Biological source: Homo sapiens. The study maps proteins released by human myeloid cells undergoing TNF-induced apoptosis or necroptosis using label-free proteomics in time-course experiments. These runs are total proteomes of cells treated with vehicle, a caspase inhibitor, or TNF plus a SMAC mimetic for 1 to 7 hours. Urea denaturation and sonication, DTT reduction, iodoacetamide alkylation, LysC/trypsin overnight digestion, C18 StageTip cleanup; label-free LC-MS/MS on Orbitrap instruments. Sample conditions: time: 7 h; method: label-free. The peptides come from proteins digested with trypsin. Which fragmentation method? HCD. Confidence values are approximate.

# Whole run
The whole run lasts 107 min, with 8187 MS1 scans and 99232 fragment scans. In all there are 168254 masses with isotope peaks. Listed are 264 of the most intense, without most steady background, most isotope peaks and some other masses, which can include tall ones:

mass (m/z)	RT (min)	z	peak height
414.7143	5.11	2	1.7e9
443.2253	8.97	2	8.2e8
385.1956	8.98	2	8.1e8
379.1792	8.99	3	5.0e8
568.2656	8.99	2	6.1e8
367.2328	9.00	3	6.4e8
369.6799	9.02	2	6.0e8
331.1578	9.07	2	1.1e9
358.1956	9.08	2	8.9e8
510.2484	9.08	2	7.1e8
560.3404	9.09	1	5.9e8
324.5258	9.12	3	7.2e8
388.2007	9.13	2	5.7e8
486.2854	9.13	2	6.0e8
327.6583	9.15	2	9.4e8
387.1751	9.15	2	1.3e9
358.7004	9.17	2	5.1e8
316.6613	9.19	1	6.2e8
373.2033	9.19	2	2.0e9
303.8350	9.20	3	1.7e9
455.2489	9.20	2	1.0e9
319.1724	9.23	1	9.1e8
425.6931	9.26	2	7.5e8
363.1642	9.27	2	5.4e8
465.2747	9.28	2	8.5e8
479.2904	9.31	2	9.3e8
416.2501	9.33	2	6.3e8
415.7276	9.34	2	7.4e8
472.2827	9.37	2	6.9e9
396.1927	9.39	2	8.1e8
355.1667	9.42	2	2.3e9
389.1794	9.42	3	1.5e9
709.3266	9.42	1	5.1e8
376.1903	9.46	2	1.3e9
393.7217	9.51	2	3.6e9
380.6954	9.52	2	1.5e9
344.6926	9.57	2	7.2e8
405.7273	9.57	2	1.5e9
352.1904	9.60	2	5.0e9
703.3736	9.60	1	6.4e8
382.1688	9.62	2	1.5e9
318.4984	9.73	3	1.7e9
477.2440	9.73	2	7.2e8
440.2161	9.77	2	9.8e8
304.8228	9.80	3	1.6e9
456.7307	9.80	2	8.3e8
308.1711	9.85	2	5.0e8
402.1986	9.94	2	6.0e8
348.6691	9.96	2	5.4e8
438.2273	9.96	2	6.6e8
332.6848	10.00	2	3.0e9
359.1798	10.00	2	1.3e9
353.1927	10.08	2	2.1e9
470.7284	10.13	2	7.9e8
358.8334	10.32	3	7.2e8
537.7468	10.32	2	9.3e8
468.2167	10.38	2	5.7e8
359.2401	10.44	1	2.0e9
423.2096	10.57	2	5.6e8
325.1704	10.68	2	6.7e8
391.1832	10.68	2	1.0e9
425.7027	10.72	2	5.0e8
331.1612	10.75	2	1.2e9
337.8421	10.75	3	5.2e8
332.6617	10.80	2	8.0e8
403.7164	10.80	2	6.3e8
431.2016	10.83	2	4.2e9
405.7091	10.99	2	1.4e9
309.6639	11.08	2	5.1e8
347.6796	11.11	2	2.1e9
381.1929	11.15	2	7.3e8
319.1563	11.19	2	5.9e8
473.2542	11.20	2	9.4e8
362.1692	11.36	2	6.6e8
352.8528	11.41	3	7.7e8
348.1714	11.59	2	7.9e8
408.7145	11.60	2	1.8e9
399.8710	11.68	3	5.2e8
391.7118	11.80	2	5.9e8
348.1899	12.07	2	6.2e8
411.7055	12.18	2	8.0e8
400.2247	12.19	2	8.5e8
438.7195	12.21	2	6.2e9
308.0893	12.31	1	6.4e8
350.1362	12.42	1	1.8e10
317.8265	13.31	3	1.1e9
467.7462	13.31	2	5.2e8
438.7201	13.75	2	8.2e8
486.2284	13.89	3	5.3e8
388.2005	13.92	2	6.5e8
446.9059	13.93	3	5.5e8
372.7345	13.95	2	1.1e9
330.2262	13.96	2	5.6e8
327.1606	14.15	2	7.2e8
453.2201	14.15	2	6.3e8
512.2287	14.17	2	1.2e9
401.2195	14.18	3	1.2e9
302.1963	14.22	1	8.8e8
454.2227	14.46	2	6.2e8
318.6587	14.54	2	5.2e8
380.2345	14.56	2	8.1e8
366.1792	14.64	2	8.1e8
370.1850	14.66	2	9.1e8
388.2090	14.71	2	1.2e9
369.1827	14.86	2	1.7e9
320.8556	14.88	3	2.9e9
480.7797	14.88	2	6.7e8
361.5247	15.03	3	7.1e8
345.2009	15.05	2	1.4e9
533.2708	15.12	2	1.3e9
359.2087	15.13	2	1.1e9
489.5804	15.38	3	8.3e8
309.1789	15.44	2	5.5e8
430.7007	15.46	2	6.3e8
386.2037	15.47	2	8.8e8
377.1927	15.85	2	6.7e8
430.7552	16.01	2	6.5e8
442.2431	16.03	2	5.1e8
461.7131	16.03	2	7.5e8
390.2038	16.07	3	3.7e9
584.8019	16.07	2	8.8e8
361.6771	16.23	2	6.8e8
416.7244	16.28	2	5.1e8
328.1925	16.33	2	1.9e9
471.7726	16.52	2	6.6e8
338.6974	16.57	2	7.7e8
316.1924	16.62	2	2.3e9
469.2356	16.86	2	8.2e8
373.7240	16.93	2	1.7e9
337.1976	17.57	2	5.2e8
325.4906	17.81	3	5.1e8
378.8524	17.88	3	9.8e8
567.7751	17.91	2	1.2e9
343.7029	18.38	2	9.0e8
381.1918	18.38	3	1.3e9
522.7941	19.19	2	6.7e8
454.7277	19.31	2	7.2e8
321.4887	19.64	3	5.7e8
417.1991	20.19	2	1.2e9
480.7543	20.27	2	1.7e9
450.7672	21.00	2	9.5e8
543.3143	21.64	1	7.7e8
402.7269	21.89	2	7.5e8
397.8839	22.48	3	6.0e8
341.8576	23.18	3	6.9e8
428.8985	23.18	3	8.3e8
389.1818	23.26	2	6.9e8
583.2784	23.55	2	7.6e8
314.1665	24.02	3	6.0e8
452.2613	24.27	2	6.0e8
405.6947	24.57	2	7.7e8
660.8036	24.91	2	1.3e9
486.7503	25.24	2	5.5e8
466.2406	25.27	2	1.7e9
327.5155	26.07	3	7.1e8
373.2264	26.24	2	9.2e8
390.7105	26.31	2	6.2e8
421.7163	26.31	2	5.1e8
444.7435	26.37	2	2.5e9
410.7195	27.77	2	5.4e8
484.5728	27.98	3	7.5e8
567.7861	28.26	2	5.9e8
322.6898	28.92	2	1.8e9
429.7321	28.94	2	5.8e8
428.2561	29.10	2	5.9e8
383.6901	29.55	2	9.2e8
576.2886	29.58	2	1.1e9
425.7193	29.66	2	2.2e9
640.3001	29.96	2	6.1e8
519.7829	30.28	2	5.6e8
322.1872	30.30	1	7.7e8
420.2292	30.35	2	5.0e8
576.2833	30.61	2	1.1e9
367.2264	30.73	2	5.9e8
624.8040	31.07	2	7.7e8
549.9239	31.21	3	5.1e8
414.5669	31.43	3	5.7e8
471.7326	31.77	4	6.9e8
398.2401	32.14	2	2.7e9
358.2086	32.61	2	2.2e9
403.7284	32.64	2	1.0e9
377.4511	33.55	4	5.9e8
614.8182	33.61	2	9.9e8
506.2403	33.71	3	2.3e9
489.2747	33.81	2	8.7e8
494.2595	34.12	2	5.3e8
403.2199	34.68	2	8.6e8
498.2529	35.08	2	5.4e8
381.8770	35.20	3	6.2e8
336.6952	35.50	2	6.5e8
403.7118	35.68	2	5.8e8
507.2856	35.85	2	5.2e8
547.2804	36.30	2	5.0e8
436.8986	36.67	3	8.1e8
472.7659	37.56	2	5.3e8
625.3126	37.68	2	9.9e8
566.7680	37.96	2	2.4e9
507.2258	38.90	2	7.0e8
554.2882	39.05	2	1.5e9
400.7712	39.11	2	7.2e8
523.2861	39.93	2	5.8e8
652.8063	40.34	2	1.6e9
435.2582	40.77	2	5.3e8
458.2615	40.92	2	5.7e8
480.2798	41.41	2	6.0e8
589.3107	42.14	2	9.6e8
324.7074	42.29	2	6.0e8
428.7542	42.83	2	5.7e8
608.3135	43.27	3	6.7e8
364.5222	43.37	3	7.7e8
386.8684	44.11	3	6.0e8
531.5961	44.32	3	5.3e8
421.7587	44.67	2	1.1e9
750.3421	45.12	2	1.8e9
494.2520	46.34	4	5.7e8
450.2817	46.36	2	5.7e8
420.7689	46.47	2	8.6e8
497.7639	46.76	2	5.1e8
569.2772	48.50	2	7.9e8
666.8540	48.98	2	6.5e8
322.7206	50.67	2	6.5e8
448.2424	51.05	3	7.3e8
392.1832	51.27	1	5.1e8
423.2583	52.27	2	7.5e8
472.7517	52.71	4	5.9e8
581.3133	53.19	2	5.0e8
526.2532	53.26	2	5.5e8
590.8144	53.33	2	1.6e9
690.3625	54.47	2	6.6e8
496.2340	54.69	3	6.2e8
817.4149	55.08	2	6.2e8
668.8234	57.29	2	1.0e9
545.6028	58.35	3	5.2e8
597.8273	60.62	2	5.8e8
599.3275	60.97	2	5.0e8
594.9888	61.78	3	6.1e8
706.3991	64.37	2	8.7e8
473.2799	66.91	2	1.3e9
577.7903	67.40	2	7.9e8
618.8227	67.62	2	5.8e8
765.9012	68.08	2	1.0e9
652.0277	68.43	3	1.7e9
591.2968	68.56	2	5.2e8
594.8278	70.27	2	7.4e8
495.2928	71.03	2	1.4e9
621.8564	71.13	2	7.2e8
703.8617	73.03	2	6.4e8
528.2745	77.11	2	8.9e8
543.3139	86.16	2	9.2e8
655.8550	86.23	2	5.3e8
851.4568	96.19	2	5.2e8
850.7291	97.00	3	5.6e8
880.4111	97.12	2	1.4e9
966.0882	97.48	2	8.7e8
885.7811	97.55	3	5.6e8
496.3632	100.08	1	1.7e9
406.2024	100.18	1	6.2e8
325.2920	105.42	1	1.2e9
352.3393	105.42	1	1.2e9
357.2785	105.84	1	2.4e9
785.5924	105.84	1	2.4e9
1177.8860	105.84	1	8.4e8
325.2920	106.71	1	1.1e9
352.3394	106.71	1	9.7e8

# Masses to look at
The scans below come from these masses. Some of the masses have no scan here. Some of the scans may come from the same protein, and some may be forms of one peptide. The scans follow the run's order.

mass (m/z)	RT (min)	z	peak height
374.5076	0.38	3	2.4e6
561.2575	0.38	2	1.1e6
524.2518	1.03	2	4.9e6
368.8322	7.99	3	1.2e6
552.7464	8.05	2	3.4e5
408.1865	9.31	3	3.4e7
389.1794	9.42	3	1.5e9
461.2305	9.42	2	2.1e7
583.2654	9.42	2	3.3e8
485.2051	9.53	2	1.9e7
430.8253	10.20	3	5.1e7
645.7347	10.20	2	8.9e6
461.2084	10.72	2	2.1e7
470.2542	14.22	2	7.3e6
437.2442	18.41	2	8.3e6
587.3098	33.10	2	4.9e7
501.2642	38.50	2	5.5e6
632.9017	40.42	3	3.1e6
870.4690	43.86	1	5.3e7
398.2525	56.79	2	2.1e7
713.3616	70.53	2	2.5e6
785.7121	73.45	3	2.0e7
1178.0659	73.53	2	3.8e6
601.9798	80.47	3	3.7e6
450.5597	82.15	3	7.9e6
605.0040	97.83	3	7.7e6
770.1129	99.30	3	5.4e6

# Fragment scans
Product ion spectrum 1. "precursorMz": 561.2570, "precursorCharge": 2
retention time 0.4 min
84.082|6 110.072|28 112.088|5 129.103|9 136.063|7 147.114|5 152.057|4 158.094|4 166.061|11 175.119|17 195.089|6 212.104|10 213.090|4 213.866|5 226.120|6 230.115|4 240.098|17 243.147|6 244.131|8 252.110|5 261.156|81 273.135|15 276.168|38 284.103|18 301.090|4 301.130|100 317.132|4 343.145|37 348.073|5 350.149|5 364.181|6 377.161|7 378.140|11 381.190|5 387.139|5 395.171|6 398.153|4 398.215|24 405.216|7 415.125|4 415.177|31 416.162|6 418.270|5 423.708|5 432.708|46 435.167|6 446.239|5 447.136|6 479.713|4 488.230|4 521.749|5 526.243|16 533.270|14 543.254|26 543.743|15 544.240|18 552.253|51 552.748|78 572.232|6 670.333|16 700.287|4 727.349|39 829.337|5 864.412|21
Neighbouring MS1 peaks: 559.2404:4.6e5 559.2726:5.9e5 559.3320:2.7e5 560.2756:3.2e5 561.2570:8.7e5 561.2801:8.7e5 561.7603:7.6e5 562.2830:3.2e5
Assigned peaks: 175.119 [y1 +R]; 276.168 [y2 +T]; 405.216 [y3 +E]; 533.270 [y4 +Q]; 670.333 [y5 +H]; 727.349 [y6 +G]; 364.181 [y6²⁺]; 864.412 [y7 +H]; 432.708 [y7²⁺]; 395.171 [b3 +QEH]; 158.094 [y1-NH3]; 423.708 [y7-H2O²⁺]; 488.230 [y8-H2O²⁺]; 240.098 [b2-H2O]; 377.161 [b3-H2O]; 378.140 [b3-NH3]; 435.167 [b4-NH3]; 572.232 [b5-NH3]; 700.287 [b6-NH3]; 350.149 [b6-H2O²⁺]; 829.337 [b7-NH3]; 230.115 [a2]; 552.253 [precursor-H2O²⁺]; 552.748 [precursor-NH3²⁺]; 195.089 [HG internal]; 110.072 [imm. H]; 112.088 [imm. R-NH3]
First choice: QEHGHQETR [very high]
From: Pre-mRNA-splicing factor CWC22 homolog (CWC22, Q9HCG8)

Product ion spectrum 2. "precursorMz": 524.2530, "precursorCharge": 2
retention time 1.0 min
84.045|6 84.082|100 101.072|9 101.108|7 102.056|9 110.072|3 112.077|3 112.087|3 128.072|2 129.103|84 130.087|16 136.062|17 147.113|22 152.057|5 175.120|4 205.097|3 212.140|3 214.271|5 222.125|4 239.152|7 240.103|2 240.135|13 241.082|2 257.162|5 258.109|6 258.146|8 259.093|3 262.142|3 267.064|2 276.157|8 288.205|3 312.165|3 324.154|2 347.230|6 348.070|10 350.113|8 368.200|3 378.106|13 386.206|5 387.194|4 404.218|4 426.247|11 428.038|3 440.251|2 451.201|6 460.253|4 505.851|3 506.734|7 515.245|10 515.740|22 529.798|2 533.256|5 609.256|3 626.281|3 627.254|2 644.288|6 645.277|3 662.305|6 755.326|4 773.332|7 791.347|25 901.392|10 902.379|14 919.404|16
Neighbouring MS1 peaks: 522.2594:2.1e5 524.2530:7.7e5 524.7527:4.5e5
Assigned peaks: 147.113 [y1 +K]; 276.157 [y2 +E]; 404.218 [y3 +Q]; 533.256 [y4 +E]; 662.305 [y5 +E]; 791.347 [y6 +E]; 919.404 [y7 +Q]; 257.162 [b2 +KQ]; 386.206 [b3 +E]; 515.245 [b4 +E]; 644.288 [b5 +E]; 901.392 [b7 +QE]; 451.201 [b7²⁺]; 129.103 [y1-H2O]; 130.087 [y1-NH3]; 258.146 [y2-H2O]; 387.194 [y3-NH3]; 645.277 [y5-NH3]; 773.332 [y6-H2O]; 902.379 [y7-NH3]; 239.152 [b2-H2O]; 240.135 [b2-NH3]; 626.281 [b5-H2O]; 755.326 [b6-NH3]; 101.108 [a1]; 515.740 [precursor-NH3²⁺]; 84.045 [imm. E-H2O]; 84.082 [imm. K-NH3]; 101.072 [imm. Q]; 102.056 [imm. E]
First choice: KQEEEQEK [very high]
From: RNA polymerase-associated protein RTF1 homolog (RTF1, Q92541)

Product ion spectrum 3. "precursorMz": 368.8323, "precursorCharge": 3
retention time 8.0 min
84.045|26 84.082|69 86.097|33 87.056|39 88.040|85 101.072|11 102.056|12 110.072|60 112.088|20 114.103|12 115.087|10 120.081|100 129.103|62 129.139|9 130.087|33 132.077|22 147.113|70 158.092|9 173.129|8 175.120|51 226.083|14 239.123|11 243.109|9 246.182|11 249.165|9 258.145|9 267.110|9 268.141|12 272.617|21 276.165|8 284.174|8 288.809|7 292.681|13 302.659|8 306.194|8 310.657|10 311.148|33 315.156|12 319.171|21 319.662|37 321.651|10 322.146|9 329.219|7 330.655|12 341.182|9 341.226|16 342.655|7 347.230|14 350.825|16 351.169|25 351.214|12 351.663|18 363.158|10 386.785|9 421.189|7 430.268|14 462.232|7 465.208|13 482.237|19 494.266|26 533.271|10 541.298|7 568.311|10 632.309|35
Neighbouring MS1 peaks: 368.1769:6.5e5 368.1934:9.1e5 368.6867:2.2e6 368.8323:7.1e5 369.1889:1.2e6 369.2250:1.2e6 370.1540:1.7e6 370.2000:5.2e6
Compared with scan 1, this peptide measures about 17.02 Da lighter. Shared peaks include that scan's y1, y2 and y4.
Assigned peaks: 175.120 [y1 +R]; 276.165 [y2 +T]; 533.271 [y4 +QE]; 288.809 [y7³⁺ +HGH]; 158.092 [y1-NH3]; 84.045 [a1]; 363.158 [precursor-NH3³⁺]; 101.072 [imm. Q]; 102.056 [imm. E]; 110.072 [imm. H]; 112.088 [imm. R-NH3]
First choice: (pyro)-QEHGHQETR [high]
From: Pre-mRNA-splicing factor CWC22 homolog (CWC22, Q9HCG8)

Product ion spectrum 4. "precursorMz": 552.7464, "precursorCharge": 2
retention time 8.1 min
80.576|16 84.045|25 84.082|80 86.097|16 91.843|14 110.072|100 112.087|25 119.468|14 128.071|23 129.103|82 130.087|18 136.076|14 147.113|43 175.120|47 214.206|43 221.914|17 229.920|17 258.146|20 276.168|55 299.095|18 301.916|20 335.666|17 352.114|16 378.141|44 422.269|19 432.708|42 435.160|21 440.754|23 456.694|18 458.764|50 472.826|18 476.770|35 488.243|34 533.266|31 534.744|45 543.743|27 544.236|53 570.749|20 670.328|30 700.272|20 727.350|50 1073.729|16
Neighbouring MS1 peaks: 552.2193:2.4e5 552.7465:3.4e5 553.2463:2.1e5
The same neutral mass as scan 3, in a different charge state and at about the same time. The peaks in common include that scan's y1, y2 and y4.
Assigned peaks: 175.120 [y1 +R]; 276.168 [y2 +T]; 533.266 [y4 +QE]; 670.328 [y5 +H]; 335.666 [y5²⁺]; 727.350 [y6 +G]; 432.708 [y7²⁺ +H]; 378.141 [b3 +(pyro)-QEH]; 435.160 [b4 +G]; 700.272 [b6 +HQ]; 84.045 [a1]; 543.743 [precursor-H2O²⁺]; 544.236 [precursor-NH3²⁺]; 110.072 [imm. H]; 112.087 [imm. R-NH3]
First choice: (pyro)-QEHGHQETR [very high]
From: Pre-mRNA-splicing factor CWC22 homolog (CWC22, Q9HCG8)

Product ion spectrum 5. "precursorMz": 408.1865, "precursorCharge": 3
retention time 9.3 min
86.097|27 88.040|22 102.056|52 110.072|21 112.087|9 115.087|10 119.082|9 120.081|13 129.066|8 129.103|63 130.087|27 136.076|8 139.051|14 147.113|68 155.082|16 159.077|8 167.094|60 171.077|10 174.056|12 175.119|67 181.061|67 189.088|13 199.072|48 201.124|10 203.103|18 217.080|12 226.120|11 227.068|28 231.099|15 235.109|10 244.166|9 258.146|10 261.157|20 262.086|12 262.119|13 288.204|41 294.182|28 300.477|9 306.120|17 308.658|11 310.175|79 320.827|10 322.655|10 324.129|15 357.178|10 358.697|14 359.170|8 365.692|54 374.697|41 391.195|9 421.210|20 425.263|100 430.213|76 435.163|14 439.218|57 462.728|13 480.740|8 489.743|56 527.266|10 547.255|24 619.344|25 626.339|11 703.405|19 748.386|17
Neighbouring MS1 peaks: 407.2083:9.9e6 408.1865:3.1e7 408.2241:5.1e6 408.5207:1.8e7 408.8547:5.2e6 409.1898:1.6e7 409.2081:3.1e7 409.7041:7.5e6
Assigned peaks: 175.119 [y1 +R]; 288.204 [y2 +L]; 425.263 [y3 +H]; 619.344 [y4 +H(cam)]; 310.175 [y4²⁺]; 748.386 [y5 +E]; 374.697 [y5²⁺]; 439.218 [y6²⁺ +E]; 489.743 [y7²⁺ +T]; 547.255 [y8²⁺ +D]; 365.692 [y5-H2O²⁺]; 430.213 [y6-H2O²⁺]; 480.740 [y7-H2O²⁺]; 227.068 [b2-H2O]; 102.056 [a1]; 217.080 [a2]; 203.103 [TE-CO internal]; 231.099 [TE internal]; 306.120 [EH(cam)-H2O internal]; 324.129 [EH(cam) internal]; 86.097 [imm. L/I]; 88.040 [imm. D]; 110.072 [imm. H]; 112.087 [imm. R-NH3]
First choice: EDTEEH(cam)HLR [high]
From: Heterogeneous nuclear ribonucleoproteins A2/B1 (HNRNPA2B1, P22626) (or a close relative)

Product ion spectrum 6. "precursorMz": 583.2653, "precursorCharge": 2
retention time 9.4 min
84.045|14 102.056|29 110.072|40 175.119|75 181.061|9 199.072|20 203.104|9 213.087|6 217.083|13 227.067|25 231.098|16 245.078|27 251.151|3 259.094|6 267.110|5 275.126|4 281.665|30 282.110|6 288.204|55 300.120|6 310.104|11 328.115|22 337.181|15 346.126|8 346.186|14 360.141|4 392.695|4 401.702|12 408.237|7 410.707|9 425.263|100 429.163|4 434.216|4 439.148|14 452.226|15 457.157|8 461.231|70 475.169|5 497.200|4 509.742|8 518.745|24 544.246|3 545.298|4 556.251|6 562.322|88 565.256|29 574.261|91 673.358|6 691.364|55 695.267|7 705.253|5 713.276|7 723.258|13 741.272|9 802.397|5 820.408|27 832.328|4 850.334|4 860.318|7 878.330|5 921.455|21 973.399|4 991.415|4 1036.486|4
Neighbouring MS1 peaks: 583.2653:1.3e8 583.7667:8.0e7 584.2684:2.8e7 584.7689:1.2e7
Relative to scan 5, this peptide measures about 57.02 Da lighter. The peaks in common include scan 5's y1, y2 and y3. Moved by the same mass, divided by the ion's charge: scan 5's y4 to 562.322, y4²⁺ to 281.665, y5 to 691.364, y5²⁺ to 346.186, y6²⁺ to 410.707.
Assigned peaks: 175.119 [y1 +R]; 288.204 [y2 +L]; 425.263 [y3 +H]; 562.322 [y4 +H]; 281.665 [y4²⁺]; 691.364 [y5 +E]; 346.186 [y5²⁺]; 820.408 [y6 +E]; 410.707 [y6²⁺]; 921.455 [y7 +T]; 461.231 [y7²⁺]; 1036.486 [y8 +D]; 518.745 [y8²⁺]; 245.078 [b2 +ED]; 346.126 [b3 +T]; 475.169 [b4 +E]; 741.272 [b6 +EH]; 878.330 [b7 +H]; 991.415 [b8 +L]; 408.237 [y3-NH3]; 545.298 [y4-NH3]; 673.358 [y5-H2O]; 337.181 [y5-H2O²⁺]; 802.397 [y6-H2O]; 401.702 [y6-H2O²⁺]; 452.226 [y7-H2O²⁺]; 509.742 [y8-H2O²⁺]; 227.067 [b2-H2O]; 328.115 [b3-H2O]; 457.157 [b4-H2O]; 723.258 [b6-H2O]; 860.318 [b7-H2O]; 973.399 [b8-H2O]; 102.056 [a1]; 217.083 [a2]; 713.276 [a6]; 850.334 [a7]; 574.261 [precursor-H2O²⁺]; 203.104 [TE-CO internal]; 213.087 [TE-H2O internal]; 231.098 [TE internal]; 251.151 [HL internal]; 259.094 [EE internal]; 267.110 [EH internal]; 275.126 [HH internal]; 360.141 [TEE internal]; 497.200 [TEEH internal]; 84.045 [imm. E-H2O]; 110.072 [imm. H]
First choice: EDTEEHHLR [very high]
From: Heterogeneous nuclear ribonucleoproteins A2/B1 (HNRNPA2B1, P22626) (or a close relative)

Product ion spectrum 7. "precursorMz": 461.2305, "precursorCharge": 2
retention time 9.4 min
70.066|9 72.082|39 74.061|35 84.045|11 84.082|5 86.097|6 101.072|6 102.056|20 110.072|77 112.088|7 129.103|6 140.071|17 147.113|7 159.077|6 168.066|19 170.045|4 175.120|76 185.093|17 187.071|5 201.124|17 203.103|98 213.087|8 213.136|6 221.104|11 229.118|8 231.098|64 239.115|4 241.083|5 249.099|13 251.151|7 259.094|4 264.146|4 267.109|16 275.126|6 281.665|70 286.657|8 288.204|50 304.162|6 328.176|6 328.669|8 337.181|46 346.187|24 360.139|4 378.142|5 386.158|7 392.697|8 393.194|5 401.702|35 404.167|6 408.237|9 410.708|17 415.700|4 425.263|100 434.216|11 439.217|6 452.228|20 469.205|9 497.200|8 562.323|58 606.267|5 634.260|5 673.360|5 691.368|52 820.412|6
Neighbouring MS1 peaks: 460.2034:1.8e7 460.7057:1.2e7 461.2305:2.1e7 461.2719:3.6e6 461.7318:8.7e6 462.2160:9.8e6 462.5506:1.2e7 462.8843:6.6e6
Compared with scan 6, the neutral mass is about 244.07 Da lighter. The two peak together, so the shorter may have broken off the longer in the ion source. The peaks in common include scan 6's y2, y3, y4, y4²⁺, y5, y5²⁺, y6 and y6²⁺. Moved by the same mass: that scan's b4 to 231.098 (b2 here), b6 to 497.200 (b4 here), b7 to 634.260 (b5 here).
Assigned peaks: 175.120 [y1 +R]; 288.204 [y2 +L]; 425.263 [y3 +H]; 562.323 [y4 +H]; 281.665 [y4²⁺]; 691.368 [y5 +E]; 346.187 [y5²⁺]; 820.412 [y6 +E]; 410.708 [y6²⁺]; 231.098 [b2 +TE]; 360.139 [b3 +E]; 497.200 [b4 +H]; 634.260 [b5 +H]; 408.237 [y3-NH3]; 673.360 [y5-H2O]; 337.181 [y5-H2O²⁺]; 401.702 [y6-H2O²⁺]; 213.087 [b2-H2O]; 74.061 [a1]; 203.103 [a2]; 469.205 [a4]; 606.267 [a5]; 452.228 [precursor-H2O²⁺]; 239.115 [EH-CO internal]; 241.083 [EE-H2O internal]; 249.099 [EH-H2O internal]; 251.151 [HL internal]; 259.094 [EE internal]; 267.109 [EH internal]; 275.126 [HH internal]; 386.158 [EHH-H2O internal]; 404.167 [EHH internal]; 84.045 [imm. E-H2O]; 86.097 [imm. L/I]; 102.056 [imm. E]; 110.072 [imm. H]; 112.088 [imm. R-NH3]
First choice: TEEHHLR [very high]
From: Heterogeneous nuclear ribonucleoproteins A2/B1 (HNRNPA2B1, P22626) (or a close relative)

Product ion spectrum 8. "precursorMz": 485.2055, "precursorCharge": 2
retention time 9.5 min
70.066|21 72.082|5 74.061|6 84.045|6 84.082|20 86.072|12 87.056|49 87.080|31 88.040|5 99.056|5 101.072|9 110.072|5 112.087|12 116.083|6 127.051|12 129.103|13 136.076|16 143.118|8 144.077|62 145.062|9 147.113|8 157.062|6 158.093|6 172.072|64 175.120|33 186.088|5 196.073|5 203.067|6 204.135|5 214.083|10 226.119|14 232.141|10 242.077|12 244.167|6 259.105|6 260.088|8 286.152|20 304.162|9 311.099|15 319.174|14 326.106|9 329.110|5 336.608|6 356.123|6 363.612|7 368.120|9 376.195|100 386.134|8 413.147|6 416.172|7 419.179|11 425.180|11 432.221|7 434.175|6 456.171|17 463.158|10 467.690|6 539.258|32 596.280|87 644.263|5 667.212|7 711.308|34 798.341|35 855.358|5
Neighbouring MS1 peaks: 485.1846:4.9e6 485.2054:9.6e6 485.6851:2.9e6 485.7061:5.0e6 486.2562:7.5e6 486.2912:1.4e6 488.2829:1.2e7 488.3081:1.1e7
Assigned peaks: 175.120 [y1 +R]; 232.141 [y2 +G]; 319.174 [y3 +S]; 376.195 [y4 +G]; 539.258 [y5 +Y]; 596.280 [y6 +G]; 711.308 [y7 +D]; 798.341 [y8 +S]; 855.358 [y9 +G]; 172.072 [b2 +(cam)-GG]; 259.105 [b3 +S]; 158.093 [y1-NH3]; 419.179 [y9-H2O²⁺]; 356.123 [b4-H2O]; 413.147 [b5-H2O]; 87.056 [a1]; 144.077 [a2]; 127.051 [GS-H2O internal]; 145.062 [GS internal]; 203.067 [SD internal]; 242.077 [GSD-H2O internal]; 260.088 [GSD internal]; 88.040 [imm. D]; 112.087 [imm. R-NH3]; 136.076 [imm. Y]
First choice: (cam)-GGSDGYGSGR [high]
From: Heterogeneous nuclear ribonucleoproteins A2/B1 (HNRNPA2B1, P22626)

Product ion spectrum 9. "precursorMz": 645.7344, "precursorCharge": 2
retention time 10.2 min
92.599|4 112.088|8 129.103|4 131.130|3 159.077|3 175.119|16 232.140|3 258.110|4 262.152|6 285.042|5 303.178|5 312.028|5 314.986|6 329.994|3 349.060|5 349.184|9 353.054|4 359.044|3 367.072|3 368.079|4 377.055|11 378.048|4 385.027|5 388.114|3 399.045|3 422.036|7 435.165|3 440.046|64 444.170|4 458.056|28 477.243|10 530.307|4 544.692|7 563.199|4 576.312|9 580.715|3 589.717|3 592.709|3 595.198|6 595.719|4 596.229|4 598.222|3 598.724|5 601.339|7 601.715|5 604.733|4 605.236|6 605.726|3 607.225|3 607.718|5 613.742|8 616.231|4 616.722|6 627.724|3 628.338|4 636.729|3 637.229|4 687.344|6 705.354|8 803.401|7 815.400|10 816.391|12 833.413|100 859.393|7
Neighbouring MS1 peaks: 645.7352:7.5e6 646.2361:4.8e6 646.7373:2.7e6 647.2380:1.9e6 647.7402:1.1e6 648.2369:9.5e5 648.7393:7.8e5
Assigned peaks: 175.119 [y1 +R]; 262.152 [y2 +S]; 349.184 [y3 +S]; 477.243 [y4 +Q]; 576.312 [y5 +V]; 705.354 [y6 +E]; 833.413 [y7 +Q]; 458.056 [b3 +QE(fe)M(ox)]; 687.344 [y6-H2O]; 815.400 [y7-H2O]; 816.391 [y7-NH3]; 440.046 [b3-H2O]; 636.729 [precursor-H2O²⁺]; 258.110 [QE internal]; 112.088 [imm. R-NH3]; 637.229 [precursor-H2O²⁺ isotope]
First choice: QEM(ox)QEVQSSR and an iron(III) ion in place of three protons (+52.911 Da), position not fixed by the fragments [high]
From: Heterogeneous nuclear ribonucleoproteins A2/B1 (HNRNPA2B1, P22626)

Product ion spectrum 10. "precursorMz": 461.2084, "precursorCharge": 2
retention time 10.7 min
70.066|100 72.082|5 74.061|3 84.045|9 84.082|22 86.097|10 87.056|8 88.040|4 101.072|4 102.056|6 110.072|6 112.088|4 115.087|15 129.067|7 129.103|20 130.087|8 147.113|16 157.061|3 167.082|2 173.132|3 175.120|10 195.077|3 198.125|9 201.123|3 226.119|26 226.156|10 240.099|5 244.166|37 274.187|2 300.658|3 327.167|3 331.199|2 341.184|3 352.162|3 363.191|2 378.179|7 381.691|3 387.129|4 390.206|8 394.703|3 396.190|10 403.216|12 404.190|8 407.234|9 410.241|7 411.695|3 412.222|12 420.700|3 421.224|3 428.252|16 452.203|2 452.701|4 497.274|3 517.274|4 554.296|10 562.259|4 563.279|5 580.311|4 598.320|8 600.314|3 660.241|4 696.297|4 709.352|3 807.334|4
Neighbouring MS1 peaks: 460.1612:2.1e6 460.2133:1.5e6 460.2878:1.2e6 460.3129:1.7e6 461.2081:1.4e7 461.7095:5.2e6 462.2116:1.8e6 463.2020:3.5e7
Assigned peaks: 175.120 [y1 +R]; 404.190 [y3 +ND]; 517.274 [y4 +I]; 600.314 [y5-CH4SO]; 240.099 [b2-H2O]; 387.129 [b3-H2O]; 102.056 [a1]; 452.203 [precursor-H2O²⁺]; 452.701 [precursor-NH3²⁺]; 84.045 [imm. E-H2O]; 86.097 [imm. L/I]; 87.056 [imm. N]; 88.040 [imm. D]; 101.072 [imm. Q]; 112.088 [imm. R-NH3]
First choice: EQM(ox)INDR [high]
From: Anaphase-promoting complex subunit CDC26 (CDC26, Q8NHZ8)

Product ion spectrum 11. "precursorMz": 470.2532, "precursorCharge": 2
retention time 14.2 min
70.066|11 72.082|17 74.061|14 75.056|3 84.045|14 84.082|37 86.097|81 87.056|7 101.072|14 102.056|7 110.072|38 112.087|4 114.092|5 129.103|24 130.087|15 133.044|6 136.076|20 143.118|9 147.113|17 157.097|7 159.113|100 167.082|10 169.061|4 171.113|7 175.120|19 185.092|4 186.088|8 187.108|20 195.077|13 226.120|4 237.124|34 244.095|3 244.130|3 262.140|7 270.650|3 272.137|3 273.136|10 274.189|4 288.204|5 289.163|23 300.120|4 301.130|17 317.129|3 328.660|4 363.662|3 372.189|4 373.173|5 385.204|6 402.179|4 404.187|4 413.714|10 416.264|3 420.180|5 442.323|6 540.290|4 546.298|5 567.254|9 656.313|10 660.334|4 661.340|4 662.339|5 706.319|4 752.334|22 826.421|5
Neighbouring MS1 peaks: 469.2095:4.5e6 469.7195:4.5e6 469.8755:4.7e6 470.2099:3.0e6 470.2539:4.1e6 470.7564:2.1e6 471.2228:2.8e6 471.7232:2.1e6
Assigned peaks: 147.113 [y1 +K]; 656.313 [y6]; 328.660 [y6²⁺]; 385.204 [y7²⁺ +I]; 826.421 [y8 +G]; 413.714 [y8²⁺]; 171.113 [b2 +IG]; 129.103 [y1-H2O]; 130.087 [y1-NH3]; 143.118 [a2]; 84.082 [imm. K-NH3]; 86.097 [imm. L/I]; 87.056 [imm. N]; 110.072 [imm. H]
First choice: IGIGNHNSK [low]
From: RNA polymerase-associated protein RTF1 homolog (RTF1, Q92541), if the peptide is right

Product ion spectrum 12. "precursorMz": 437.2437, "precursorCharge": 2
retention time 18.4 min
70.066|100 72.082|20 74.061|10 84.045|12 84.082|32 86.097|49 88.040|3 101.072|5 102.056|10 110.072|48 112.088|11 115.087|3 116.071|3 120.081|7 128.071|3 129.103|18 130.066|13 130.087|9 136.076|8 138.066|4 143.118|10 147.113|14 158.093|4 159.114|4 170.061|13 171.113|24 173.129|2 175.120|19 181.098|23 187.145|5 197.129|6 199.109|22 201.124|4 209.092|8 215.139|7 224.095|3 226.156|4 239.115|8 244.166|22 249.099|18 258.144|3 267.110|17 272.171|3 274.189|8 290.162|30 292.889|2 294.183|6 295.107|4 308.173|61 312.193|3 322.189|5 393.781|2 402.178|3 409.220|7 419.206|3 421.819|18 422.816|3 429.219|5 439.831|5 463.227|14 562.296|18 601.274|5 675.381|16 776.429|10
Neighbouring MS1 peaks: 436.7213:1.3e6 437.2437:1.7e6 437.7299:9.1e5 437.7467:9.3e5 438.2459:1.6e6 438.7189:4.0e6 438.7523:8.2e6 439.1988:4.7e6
Assigned peaks: 175.120 [y1 +R]; 463.227 [y4 +SNS]; 562.296 [y5 +V]; 675.381 [y6 +I]; 776.429 [y7 +T]; 199.109 [b2 +PT]; 312.193 [b3 +I]; 158.093 [y1-NH3]; 181.098 [b2-H2O]; 294.183 [b3-H2O]; 171.113 [a2]; 70.066 [imm. P]; 72.082 [imm. V]; 74.061 [imm. T]; 86.097 [imm. L/I]; 112.088 [imm. R-NH3]
First choice: PTIVSNSR [very high]
From: RNA polymerase-associated protein RTF1 homolog (RTF1, Q92541)

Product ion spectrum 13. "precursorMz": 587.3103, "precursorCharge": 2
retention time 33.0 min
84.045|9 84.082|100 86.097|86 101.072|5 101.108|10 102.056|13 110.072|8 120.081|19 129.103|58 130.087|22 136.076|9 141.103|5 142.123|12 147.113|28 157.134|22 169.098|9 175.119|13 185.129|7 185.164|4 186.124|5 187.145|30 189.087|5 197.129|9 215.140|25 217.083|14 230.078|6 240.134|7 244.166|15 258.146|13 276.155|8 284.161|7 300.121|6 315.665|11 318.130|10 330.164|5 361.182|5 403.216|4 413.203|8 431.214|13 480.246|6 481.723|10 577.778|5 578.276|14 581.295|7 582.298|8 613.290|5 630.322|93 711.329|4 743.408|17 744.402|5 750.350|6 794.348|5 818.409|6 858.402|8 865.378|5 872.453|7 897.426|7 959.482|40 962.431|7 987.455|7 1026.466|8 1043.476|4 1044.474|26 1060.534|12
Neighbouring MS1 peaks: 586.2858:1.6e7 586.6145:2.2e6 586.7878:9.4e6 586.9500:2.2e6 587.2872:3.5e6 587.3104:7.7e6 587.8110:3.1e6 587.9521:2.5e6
Assigned peaks: 175.119 [y1 +R]; 630.322 [y5]; 315.665 [y5²⁺]; 743.408 [y6 +I]; 872.453 [y7 +E]; 959.482 [y8 +S]; 480.246 [y8²⁺]; 1060.534 [y9 +T]; 215.140 [b2 +IT]; 431.214 [b4 +SE]; 613.290 [y5-NH3]; 197.129 [b2-H2O]; 284.161 [b3-H2O]; 413.203 [b4-H2O]; 187.145 [a2]; 300.121 [TSE-H2O internal]; 318.130 [TSE internal]; 330.164 [SEI internal]; 84.045 [imm. E-H2O]; 86.097 [imm. L/I]; 101.072 [imm. Q]; 102.056 [imm. E]
First choice: ITSEIPQTER [very high]
From: SAP domain-containing ribonucleoprotein (SARNP, P82979)

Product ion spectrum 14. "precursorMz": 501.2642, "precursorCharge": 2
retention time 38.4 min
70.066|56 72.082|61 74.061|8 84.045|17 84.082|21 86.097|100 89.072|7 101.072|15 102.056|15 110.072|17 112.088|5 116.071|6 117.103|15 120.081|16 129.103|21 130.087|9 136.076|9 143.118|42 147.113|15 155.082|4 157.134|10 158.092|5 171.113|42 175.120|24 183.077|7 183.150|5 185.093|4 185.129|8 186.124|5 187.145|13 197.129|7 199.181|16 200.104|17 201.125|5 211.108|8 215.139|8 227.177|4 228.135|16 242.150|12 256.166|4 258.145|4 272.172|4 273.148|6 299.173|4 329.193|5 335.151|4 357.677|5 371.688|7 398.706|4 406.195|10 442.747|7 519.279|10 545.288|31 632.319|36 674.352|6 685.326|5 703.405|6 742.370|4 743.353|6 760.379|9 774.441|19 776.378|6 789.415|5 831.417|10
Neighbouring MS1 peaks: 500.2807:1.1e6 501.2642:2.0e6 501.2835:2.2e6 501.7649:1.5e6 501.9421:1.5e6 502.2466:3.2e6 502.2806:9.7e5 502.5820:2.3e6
Assigned peaks: 175.120 [y1 +R]; 335.151 [y2 +C(cam)]; 545.288 [y4 +PL]; 273.148 [y4²⁺]; 632.319 [y5 +S]; 760.379 [y6 +Q]; 831.417 [y7 +A]; 171.113 [b2 +GL]; 242.150 [b3 +A]; 158.092 [y1-NH3]; 742.370 [y6-H2O]; 743.353 [y6-NH3]; 371.688 [y6-H2O²⁺]; 143.118 [a2]; 157.134 [LA-CO internal]; 185.093 [SP internal]; 185.129 [LA internal]; 200.104 [AQ internal]; 70.066 [imm. P]; 84.045 [imm. Q-NH3]; 86.097 [imm. L/I]; 101.072 [imm. Q]; 112.088 [imm. R-NH3]
First choice: GLAQSPLC(cam)R [very high]
From: Leucine-rich repeat-containing protein 58 (LRRC58, Q96CX6)

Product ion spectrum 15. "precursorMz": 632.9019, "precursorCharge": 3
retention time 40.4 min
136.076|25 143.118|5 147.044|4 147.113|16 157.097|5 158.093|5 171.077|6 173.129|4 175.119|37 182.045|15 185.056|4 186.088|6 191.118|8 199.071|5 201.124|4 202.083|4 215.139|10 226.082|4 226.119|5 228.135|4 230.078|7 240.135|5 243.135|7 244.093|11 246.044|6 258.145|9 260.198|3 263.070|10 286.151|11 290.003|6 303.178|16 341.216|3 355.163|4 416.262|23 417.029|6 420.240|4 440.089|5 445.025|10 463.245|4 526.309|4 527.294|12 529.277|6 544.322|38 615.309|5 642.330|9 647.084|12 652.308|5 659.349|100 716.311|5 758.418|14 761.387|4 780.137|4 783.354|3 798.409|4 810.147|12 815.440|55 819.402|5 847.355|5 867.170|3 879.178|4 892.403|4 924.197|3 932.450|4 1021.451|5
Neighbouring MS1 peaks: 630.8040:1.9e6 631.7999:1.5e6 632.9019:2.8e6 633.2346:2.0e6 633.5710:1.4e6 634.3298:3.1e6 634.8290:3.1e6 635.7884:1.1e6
Assigned peaks: 175.119 [y1 +R]; 303.178 [y2 +Q]; 416.262 [y3 +L]; 544.322 [y4 +Q]; 659.349 [y5 +D]; 758.418 [y6 +V]; 815.440 [y7 +G]; 263.070 [b2 +DM(ox)]; 445.025 [b3 +E(fe)]; 647.084 [b5 +SD]; 810.147 [b6 +Y]; 158.093 [y1-NH3]; 286.151 [y2-NH3]; 526.309 [y4-H2O]; 527.294 [y4-NH3]; 798.409 [y7-NH3]; 463.245 [y8-H2O²⁺]; 199.071 [b2-CH4SO]; 879.178 [b7-H2O]; 417.029 [a3]; 157.097 [GV internal]; 186.088 [GQ internal]; 244.093 [DQ internal]; 136.076 [imm. Y]
First choice: DM(ox)ESDYSGQGVDQLQR plus an iron(III) ion in place of three protons (+52.911 Da), site not determined [high]
From: Thymidylate synthase (TYMS, P04818)

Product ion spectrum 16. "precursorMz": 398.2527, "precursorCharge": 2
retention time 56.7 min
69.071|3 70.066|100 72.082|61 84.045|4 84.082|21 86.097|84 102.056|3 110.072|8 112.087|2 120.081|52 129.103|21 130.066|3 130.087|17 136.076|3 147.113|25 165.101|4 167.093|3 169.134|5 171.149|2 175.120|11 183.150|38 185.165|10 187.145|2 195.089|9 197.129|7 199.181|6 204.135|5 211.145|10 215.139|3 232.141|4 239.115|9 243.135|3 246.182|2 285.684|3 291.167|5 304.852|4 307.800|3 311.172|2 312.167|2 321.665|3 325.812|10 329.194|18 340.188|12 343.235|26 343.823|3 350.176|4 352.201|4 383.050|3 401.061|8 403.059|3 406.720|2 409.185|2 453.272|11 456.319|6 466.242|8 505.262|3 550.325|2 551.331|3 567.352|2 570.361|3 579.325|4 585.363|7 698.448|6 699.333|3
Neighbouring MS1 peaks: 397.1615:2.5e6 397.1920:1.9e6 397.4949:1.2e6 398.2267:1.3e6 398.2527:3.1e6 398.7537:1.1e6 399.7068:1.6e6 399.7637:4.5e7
Assigned peaks: 147.113 [y1 +K]; 246.182 [y2 +V]; 343.235 [y3 +P]; 456.319 [y4 +L]; 585.363 [y5 +E]; 698.448 [y6 +I]; 211.145 [b2 +PI]; 340.188 [b3 +E]; 453.272 [b4 +L]; 550.325 [b5 +P]; 129.103 [y1-H2O]; 130.087 [y1-NH3]; 567.352 [y5-H2O]; 183.150 [a2]; 169.134 [PV-CO internal]; 197.129 [PV internal]; 215.139 [IE-CO internal]; 243.135 [IE internal]; 70.066 [imm. P]; 72.082 [imm. V]; 84.045 [imm. E-H2O]; 84.082 [imm. K-NH3]; 86.097 [imm. L/I]; 102.056 [imm. E]
First choice: PIELPVK [very high]
From: SAP domain-containing ribonucleoprotein (SARNP, P82979)

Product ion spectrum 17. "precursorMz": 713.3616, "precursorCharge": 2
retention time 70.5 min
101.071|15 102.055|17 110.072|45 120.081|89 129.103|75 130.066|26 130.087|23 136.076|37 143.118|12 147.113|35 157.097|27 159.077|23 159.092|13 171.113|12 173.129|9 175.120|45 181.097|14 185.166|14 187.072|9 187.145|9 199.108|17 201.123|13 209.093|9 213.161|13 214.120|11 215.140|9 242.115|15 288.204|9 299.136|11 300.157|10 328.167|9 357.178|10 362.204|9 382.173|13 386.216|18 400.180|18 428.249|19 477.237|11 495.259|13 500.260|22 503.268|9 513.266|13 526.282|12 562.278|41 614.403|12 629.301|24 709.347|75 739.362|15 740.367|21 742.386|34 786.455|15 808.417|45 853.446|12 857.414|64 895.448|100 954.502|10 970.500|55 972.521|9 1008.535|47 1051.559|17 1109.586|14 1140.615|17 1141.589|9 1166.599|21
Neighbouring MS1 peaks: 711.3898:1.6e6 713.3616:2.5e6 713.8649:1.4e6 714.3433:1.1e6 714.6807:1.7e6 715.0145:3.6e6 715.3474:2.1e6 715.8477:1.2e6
Assigned peaks: 175.120 [y1 +R]; 562.278 [y5]; 709.347 [y6 +F]; 808.417 [y7 +V]; 895.448 [y8 +S]; 1008.535 [y9 +L]; 1109.586 [y10 +T]; 1166.599 [y11 +G]; 159.077 [b2 +TG]; 242.115 [b3-H2O]; 299.136 [b4-H2O]; 400.180 [b5-H2O]; 513.266 [b6-H2O]; 101.071 [imm. Q]; 120.081 [imm. F]
First choice: TGTGTLSVFGMQAR [very high]
From: Thymidylate synthase (TYMS, P04818)
Probably mixed in: GVEGLIDIENPNR/2 at m/z 713.37, with 157.097 [b2]; 386.216 [y3]; 500.260 [y4]; 629.301 [y5]; 742.386 [y6]; 857.414 [y7]; 970.500 [y8]

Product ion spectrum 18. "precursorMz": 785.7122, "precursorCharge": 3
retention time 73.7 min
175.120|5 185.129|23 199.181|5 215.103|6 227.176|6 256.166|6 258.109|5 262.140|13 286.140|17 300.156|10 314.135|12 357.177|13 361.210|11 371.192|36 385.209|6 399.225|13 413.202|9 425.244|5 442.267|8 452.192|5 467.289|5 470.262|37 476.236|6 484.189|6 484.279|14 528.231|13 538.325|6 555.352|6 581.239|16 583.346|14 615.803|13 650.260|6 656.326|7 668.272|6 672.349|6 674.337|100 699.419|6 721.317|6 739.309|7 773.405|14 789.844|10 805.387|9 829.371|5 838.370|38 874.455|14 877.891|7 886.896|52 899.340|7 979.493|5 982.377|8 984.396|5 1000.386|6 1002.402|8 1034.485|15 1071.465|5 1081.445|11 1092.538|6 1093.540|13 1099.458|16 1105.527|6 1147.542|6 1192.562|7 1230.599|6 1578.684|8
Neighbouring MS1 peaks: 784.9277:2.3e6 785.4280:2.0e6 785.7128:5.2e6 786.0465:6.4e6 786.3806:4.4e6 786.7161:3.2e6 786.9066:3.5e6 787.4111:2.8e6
Assigned peaks: 262.140 [y2 +DK]; 361.210 [y3 +V]; 476.236 [y4 +D]; 674.337 [y6 +PT]; 773.405 [y7 +V]; 874.455 [y8 +T]; 1034.485 [y9 +C(cam)]; 1105.527 [y10 +A]; 1192.562 [y11 +S]; 1578.684 [y14 +PC(cam)E]; 789.844 [y14²⁺]; 838.370 [y15²⁺ +P]; 886.896 [y16²⁺ +P]; 185.129 [b2 +AI]; 399.225 [b4 +VD]; 470.262 [b5 +A]; 583.346 [b6 +L]; 656.326 [y6-H2O]; 829.371 [y15-H2O²⁺]; 877.891 [y16-H2O²⁺]; 442.267 [a5]; 555.352 [a6]; 215.103 [VD internal]; 286.140 [VDA internal]; 300.156 [DAL internal]; 314.135 [PTD internal]; 413.202 [VPTD internal]; 484.189 [PPC(cam)E internal]; 528.231 [PTDVD internal]; 581.239 [PPPC(cam)E internal]; 668.272 [PPPC(cam)ES internal]
First choice: AIVDALPPPC(cam)ESAC(cam)TVPTDVDK [very high]
From: Inorganic pyrophosphatase (PPA1, Q15181)

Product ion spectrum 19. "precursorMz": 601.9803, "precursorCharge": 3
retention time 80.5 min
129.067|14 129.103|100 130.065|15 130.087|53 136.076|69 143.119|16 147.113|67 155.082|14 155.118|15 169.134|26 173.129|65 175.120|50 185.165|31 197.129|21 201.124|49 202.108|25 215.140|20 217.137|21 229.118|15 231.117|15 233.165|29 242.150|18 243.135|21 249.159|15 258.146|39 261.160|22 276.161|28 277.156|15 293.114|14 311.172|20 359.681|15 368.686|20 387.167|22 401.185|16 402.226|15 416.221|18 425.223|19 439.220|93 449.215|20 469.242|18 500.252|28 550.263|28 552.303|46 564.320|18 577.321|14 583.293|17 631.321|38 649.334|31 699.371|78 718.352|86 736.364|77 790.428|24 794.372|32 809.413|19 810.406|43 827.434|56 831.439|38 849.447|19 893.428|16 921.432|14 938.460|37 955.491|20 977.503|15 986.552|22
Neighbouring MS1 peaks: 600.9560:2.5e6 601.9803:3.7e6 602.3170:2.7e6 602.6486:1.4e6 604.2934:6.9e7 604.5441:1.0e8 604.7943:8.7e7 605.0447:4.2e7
Assigned peaks: 147.113 [y1 +K]; 439.220 [y3 +YE]; 552.303 [y4 +I]; 699.371 [y5 +F]; 827.434 [y6 +Q]; 955.491 [y7 +Q]; 449.215 [b4]; 550.263 [b5 +T]; 649.334 [b6 +V]; 736.364 [b7 +S]; 368.686 [b7²⁺]; 849.447 [b8 +L]; 977.503 [b9 +Q]; 129.103 [y1-H2O]; 130.087 [y1-NH3]; 258.146 [y2-H2O]; 809.413 [y6-H2O]; 810.406 [y6-NH3]; 938.460 [y7-NH3]; 469.242 [y7-H2O²⁺]; 631.321 [b6-H2O]; 718.352 [b7-H2O]; 359.681 [b7-H2O²⁺]; 831.439 [b8-H2O]; 416.221 [b8-H2O²⁺]; 169.134 [PV-CO internal]; 173.129 [TV-CO internal]; 197.129 [PV internal]; 201.124 [TV internal]; 233.165 [FI-CO internal]; 242.150 [LQ internal]; 249.159 [IY-CO internal]; 261.160 [FI internal]; 277.156 [IY internal]; 293.114 [YE internal]; 136.076 [imm. Y]
First choice: DPVHTVSLQQFIYEK [very high]
From: Importin-11 (IPO11, Q9UI26)

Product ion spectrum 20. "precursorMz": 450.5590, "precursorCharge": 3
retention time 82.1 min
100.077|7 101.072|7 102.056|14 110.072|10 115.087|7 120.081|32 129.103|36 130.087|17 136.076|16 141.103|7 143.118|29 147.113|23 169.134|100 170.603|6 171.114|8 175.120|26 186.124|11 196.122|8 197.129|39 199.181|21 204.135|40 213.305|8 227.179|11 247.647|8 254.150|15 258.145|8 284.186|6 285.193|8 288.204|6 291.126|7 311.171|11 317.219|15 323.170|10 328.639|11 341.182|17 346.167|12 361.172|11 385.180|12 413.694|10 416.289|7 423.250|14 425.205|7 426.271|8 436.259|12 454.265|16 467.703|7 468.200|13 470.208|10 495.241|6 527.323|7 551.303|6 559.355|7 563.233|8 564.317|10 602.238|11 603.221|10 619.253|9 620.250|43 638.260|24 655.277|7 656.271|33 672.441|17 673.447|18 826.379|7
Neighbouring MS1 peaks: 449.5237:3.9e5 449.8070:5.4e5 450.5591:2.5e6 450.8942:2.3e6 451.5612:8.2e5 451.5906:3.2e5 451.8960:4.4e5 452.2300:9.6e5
Assigned peaks: no assignments
First choice: not identified

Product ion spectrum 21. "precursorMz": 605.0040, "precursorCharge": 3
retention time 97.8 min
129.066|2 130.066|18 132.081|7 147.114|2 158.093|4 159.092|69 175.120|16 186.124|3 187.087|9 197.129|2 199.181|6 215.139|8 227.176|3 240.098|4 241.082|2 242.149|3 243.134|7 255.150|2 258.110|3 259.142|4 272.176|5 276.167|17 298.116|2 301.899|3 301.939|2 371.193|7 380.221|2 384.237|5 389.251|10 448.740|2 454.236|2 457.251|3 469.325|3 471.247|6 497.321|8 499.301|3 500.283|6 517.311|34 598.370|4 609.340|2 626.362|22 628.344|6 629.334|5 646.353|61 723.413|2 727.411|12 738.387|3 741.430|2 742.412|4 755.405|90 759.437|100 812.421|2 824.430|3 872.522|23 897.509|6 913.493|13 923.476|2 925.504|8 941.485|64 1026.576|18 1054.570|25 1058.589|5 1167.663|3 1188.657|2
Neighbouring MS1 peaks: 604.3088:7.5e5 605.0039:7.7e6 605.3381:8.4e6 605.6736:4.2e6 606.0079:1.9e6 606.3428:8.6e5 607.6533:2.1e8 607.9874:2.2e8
Assigned peaks: 175.120 [y1 +R]; 276.167 [y2 +T]; 389.251 [y3 +L]; 517.311 [y4 +Q]; 646.353 [y5 +E]; 759.437 [y6 +L]; 380.221 [y6²⁺]; 872.522 [y7 +I]; 384.237 [b3 +RLN]; 497.321 [b4 +L]; 626.362 [b5 +E]; 755.405 [b6 +E]; 941.485 [b7 +W]; 471.247 [b7²⁺]; 1054.570 [b8 +I]; 1167.663 [b9 +L]; 158.093 [y1-NH3]; 259.142 [y2-NH3]; 186.124 [y3-H2O²⁺]; 499.301 [y4-H2O]; 500.283 [y4-NH3]; 628.344 [y5-H2O]; 741.430 [y6-H2O]; 742.412 [y6-NH3]; 609.340 [b5-NH3]; 923.476 [b7-H2O]; 469.325 [a4]; 598.370 [a5]; 727.411 [a6]; 913.493 [a7]; 1026.576 [a8]; 197.129 [LT-H2O internal]; 199.181 [IL-CO internal]; 215.139 [LT internal]; 227.176 [IL internal]; 240.098 [EQ-H2O internal]; 242.149 [QL internal]; 243.134 [LE internal]; 258.110 [EQ internal]; 371.193 [LEQ internal]; 159.092 [imm. W]
First choice: RLNLEEWILEQLTR [very high]
From: Protein phosphatase 1 regulatory subunit 14B (PPP1R14B, Q96C90)

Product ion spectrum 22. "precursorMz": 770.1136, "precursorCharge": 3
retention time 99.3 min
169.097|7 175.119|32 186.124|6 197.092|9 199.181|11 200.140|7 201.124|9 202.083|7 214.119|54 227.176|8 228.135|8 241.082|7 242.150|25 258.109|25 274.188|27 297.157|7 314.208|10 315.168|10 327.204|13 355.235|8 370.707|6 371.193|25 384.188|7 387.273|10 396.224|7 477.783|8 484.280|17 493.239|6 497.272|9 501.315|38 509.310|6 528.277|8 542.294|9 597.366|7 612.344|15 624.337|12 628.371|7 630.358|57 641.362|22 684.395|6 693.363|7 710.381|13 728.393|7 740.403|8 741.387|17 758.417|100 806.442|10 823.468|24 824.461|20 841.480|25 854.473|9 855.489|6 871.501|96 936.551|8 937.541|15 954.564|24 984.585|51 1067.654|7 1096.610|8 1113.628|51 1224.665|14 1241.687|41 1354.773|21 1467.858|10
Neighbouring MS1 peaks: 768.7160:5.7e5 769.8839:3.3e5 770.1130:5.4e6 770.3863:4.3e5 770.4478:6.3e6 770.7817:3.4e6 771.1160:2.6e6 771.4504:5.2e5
Assigned peaks: 175.119 [y1 +R]; 274.188 [y2 +V]; 387.273 [y3 +I]; 501.315 [y4 +N]; 630.358 [y5 +E]; 758.417 [y6 +Q]; 871.501 [y7 +L]; 984.585 [y8 +L]; 1113.628 [y9 +E]; 1241.687 [y10 +Q]; 1354.773 [y11 +I]; 1467.858 [y12 +I]; 214.119 [b2 +VN]; 327.204 [b3 +I]; 528.277 [b5 +SN]; 641.362 [b6 +I]; 728.393 [b7 +S]; 841.480 [b8 +I]; 954.564 [b9 +I]; 1067.654 [b10 +I]; 612.344 [y5-H2O]; 740.403 [y6-H2O]; 741.387 [y6-NH3]; 370.707 [y6-H2O²⁺]; 854.473 [y7-NH3]; 1096.610 [y9-NH3]; 1224.665 [y10-NH3]; 197.092 [b2-NH3]; 396.224 [b4-H2O]; 624.337 [b6-NH3]; 710.381 [b7-H2O]; 823.468 [b8-H2O]; 936.551 [b9-H2O]; 937.541 [b9-NH3]; 186.124 [a2]; 199.181 [II-CO internal]; 200.140 [NI-CO internal]; 201.124 [IS internal]; 202.083 [SN internal]; 227.176 [II internal]; 228.135 [NI internal]; 242.150 [IQ internal]; 258.109 [QE internal]; 297.157 [NIS-H2O internal]; 314.208 [ISI internal]; 315.168 [NIS internal]; 355.235 [IIQ internal]; 371.193 [IQE internal]; 484.280 [IIQE internal]
First choice: VNISNISIIIQELLQENIVR [very high]
From: Pre-mRNA-splicing factor CWC22 homolog (CWC22, Q9HCG8)

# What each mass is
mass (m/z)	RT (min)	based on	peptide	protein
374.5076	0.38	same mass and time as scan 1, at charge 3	QEHGHQETR	CWC22
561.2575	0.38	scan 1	QEHGHQETR	CWC22
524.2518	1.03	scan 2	KQEEEQEK	RTF1
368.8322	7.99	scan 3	(pyro)-QEHGHQETR	CWC22
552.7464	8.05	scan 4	(pyro)-QEHGHQETR	CWC22
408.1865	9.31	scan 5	EDTEEH(cam)HLR	HNRNPA2B1 (or a close relative)
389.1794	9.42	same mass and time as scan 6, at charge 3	EDTEEHHLR	HNRNPA2B1 (or a close relative)
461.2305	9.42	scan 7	TEEHHLR	HNRNPA2B1 (or a close relative)
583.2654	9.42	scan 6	EDTEEHHLR	HNRNPA2B1 (or a close relative)
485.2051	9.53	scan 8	(cam)-GGSDGYGSGR	HNRNPA2B1
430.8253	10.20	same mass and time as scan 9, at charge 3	QEM(ox)QEVQSSR with an iron(III) ion in place of three protons (+52.911 Da); the site is not settled	HNRNPA2B1
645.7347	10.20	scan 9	QEM(ox)QEVQSSR plus an iron(III) ion in place of three protons (+52.911 Da), site not determined	HNRNPA2B1
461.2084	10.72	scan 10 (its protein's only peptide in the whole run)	EQM(ox)INDR	CDC26 (rests on one peptide)
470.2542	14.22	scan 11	IGIGNHNSK (uncertain)	RTF1, if the peptide is right
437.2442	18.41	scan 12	PTIVSNSR	RTF1
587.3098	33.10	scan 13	ITSEIPQTER	SARNP
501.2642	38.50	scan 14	GLAQSPLC(cam)R	LRRC58
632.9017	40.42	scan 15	DM(ox)ESDYSGQGVDQLQR and an iron(III) ion in place of three protons (+52.911 Da), position not fixed by the fragments	TYMS
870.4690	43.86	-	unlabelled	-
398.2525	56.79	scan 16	PIELPVK	SARNP
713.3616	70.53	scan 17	TGTGTLSVFGMQAR	TYMS
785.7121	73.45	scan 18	AIVDALPPPC(cam)ESAC(cam)TVPTDVDK	PPA1
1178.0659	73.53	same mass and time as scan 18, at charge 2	AIVDALPPPC(cam)ESAC(cam)TVPTDVDK	PPA1
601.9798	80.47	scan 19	DPVHTVSLQQFIYEK	IPO11
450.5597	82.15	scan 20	unlabelled	-
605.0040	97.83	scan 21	RLNLEEWILEQLTR	PPP1R14B
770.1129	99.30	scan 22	VNISNISIIIQELLQENIVR	CWC22

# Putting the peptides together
- Scans 1, 3, 4 and 22: 2 peptides of Pre-mRNA-splicing factor CWC22 homolog (CWC22, Q9HCG8). These scans cover residues 173-192 and 749-757 of its 908 residues.
- Scans 2 and 12: 2 peptides of RNA polymerase-associated protein RTF1 homolog (RTF1, Q92541). These scans cover residues 242-249 and 601-608 of its 710 residues. Scan 11 may belong here too.
- Scans 5, 6, 7, 8 and 9: 4 peptides of Heterogeneous nuclear ribonucleoproteins A2/B1 (HNRNPA2B1, P22626). These scans cover residues 121-129, 191-200 and 229-238 of its 353 residues. 2 of the peptides could also come from a close relative.
- Scans 13 and 16: 2 peptides of SAP domain-containing ribonucleoprotein (SARNP, P82979). These scans cover residues 67-73 and 93-102 of its 210 residues.
- Scans 15 and 17: 2 peptides of Thymidylate synthase (TYMS, P04818). These scans cover residues 51-64 and 148-163 of its 313 residues.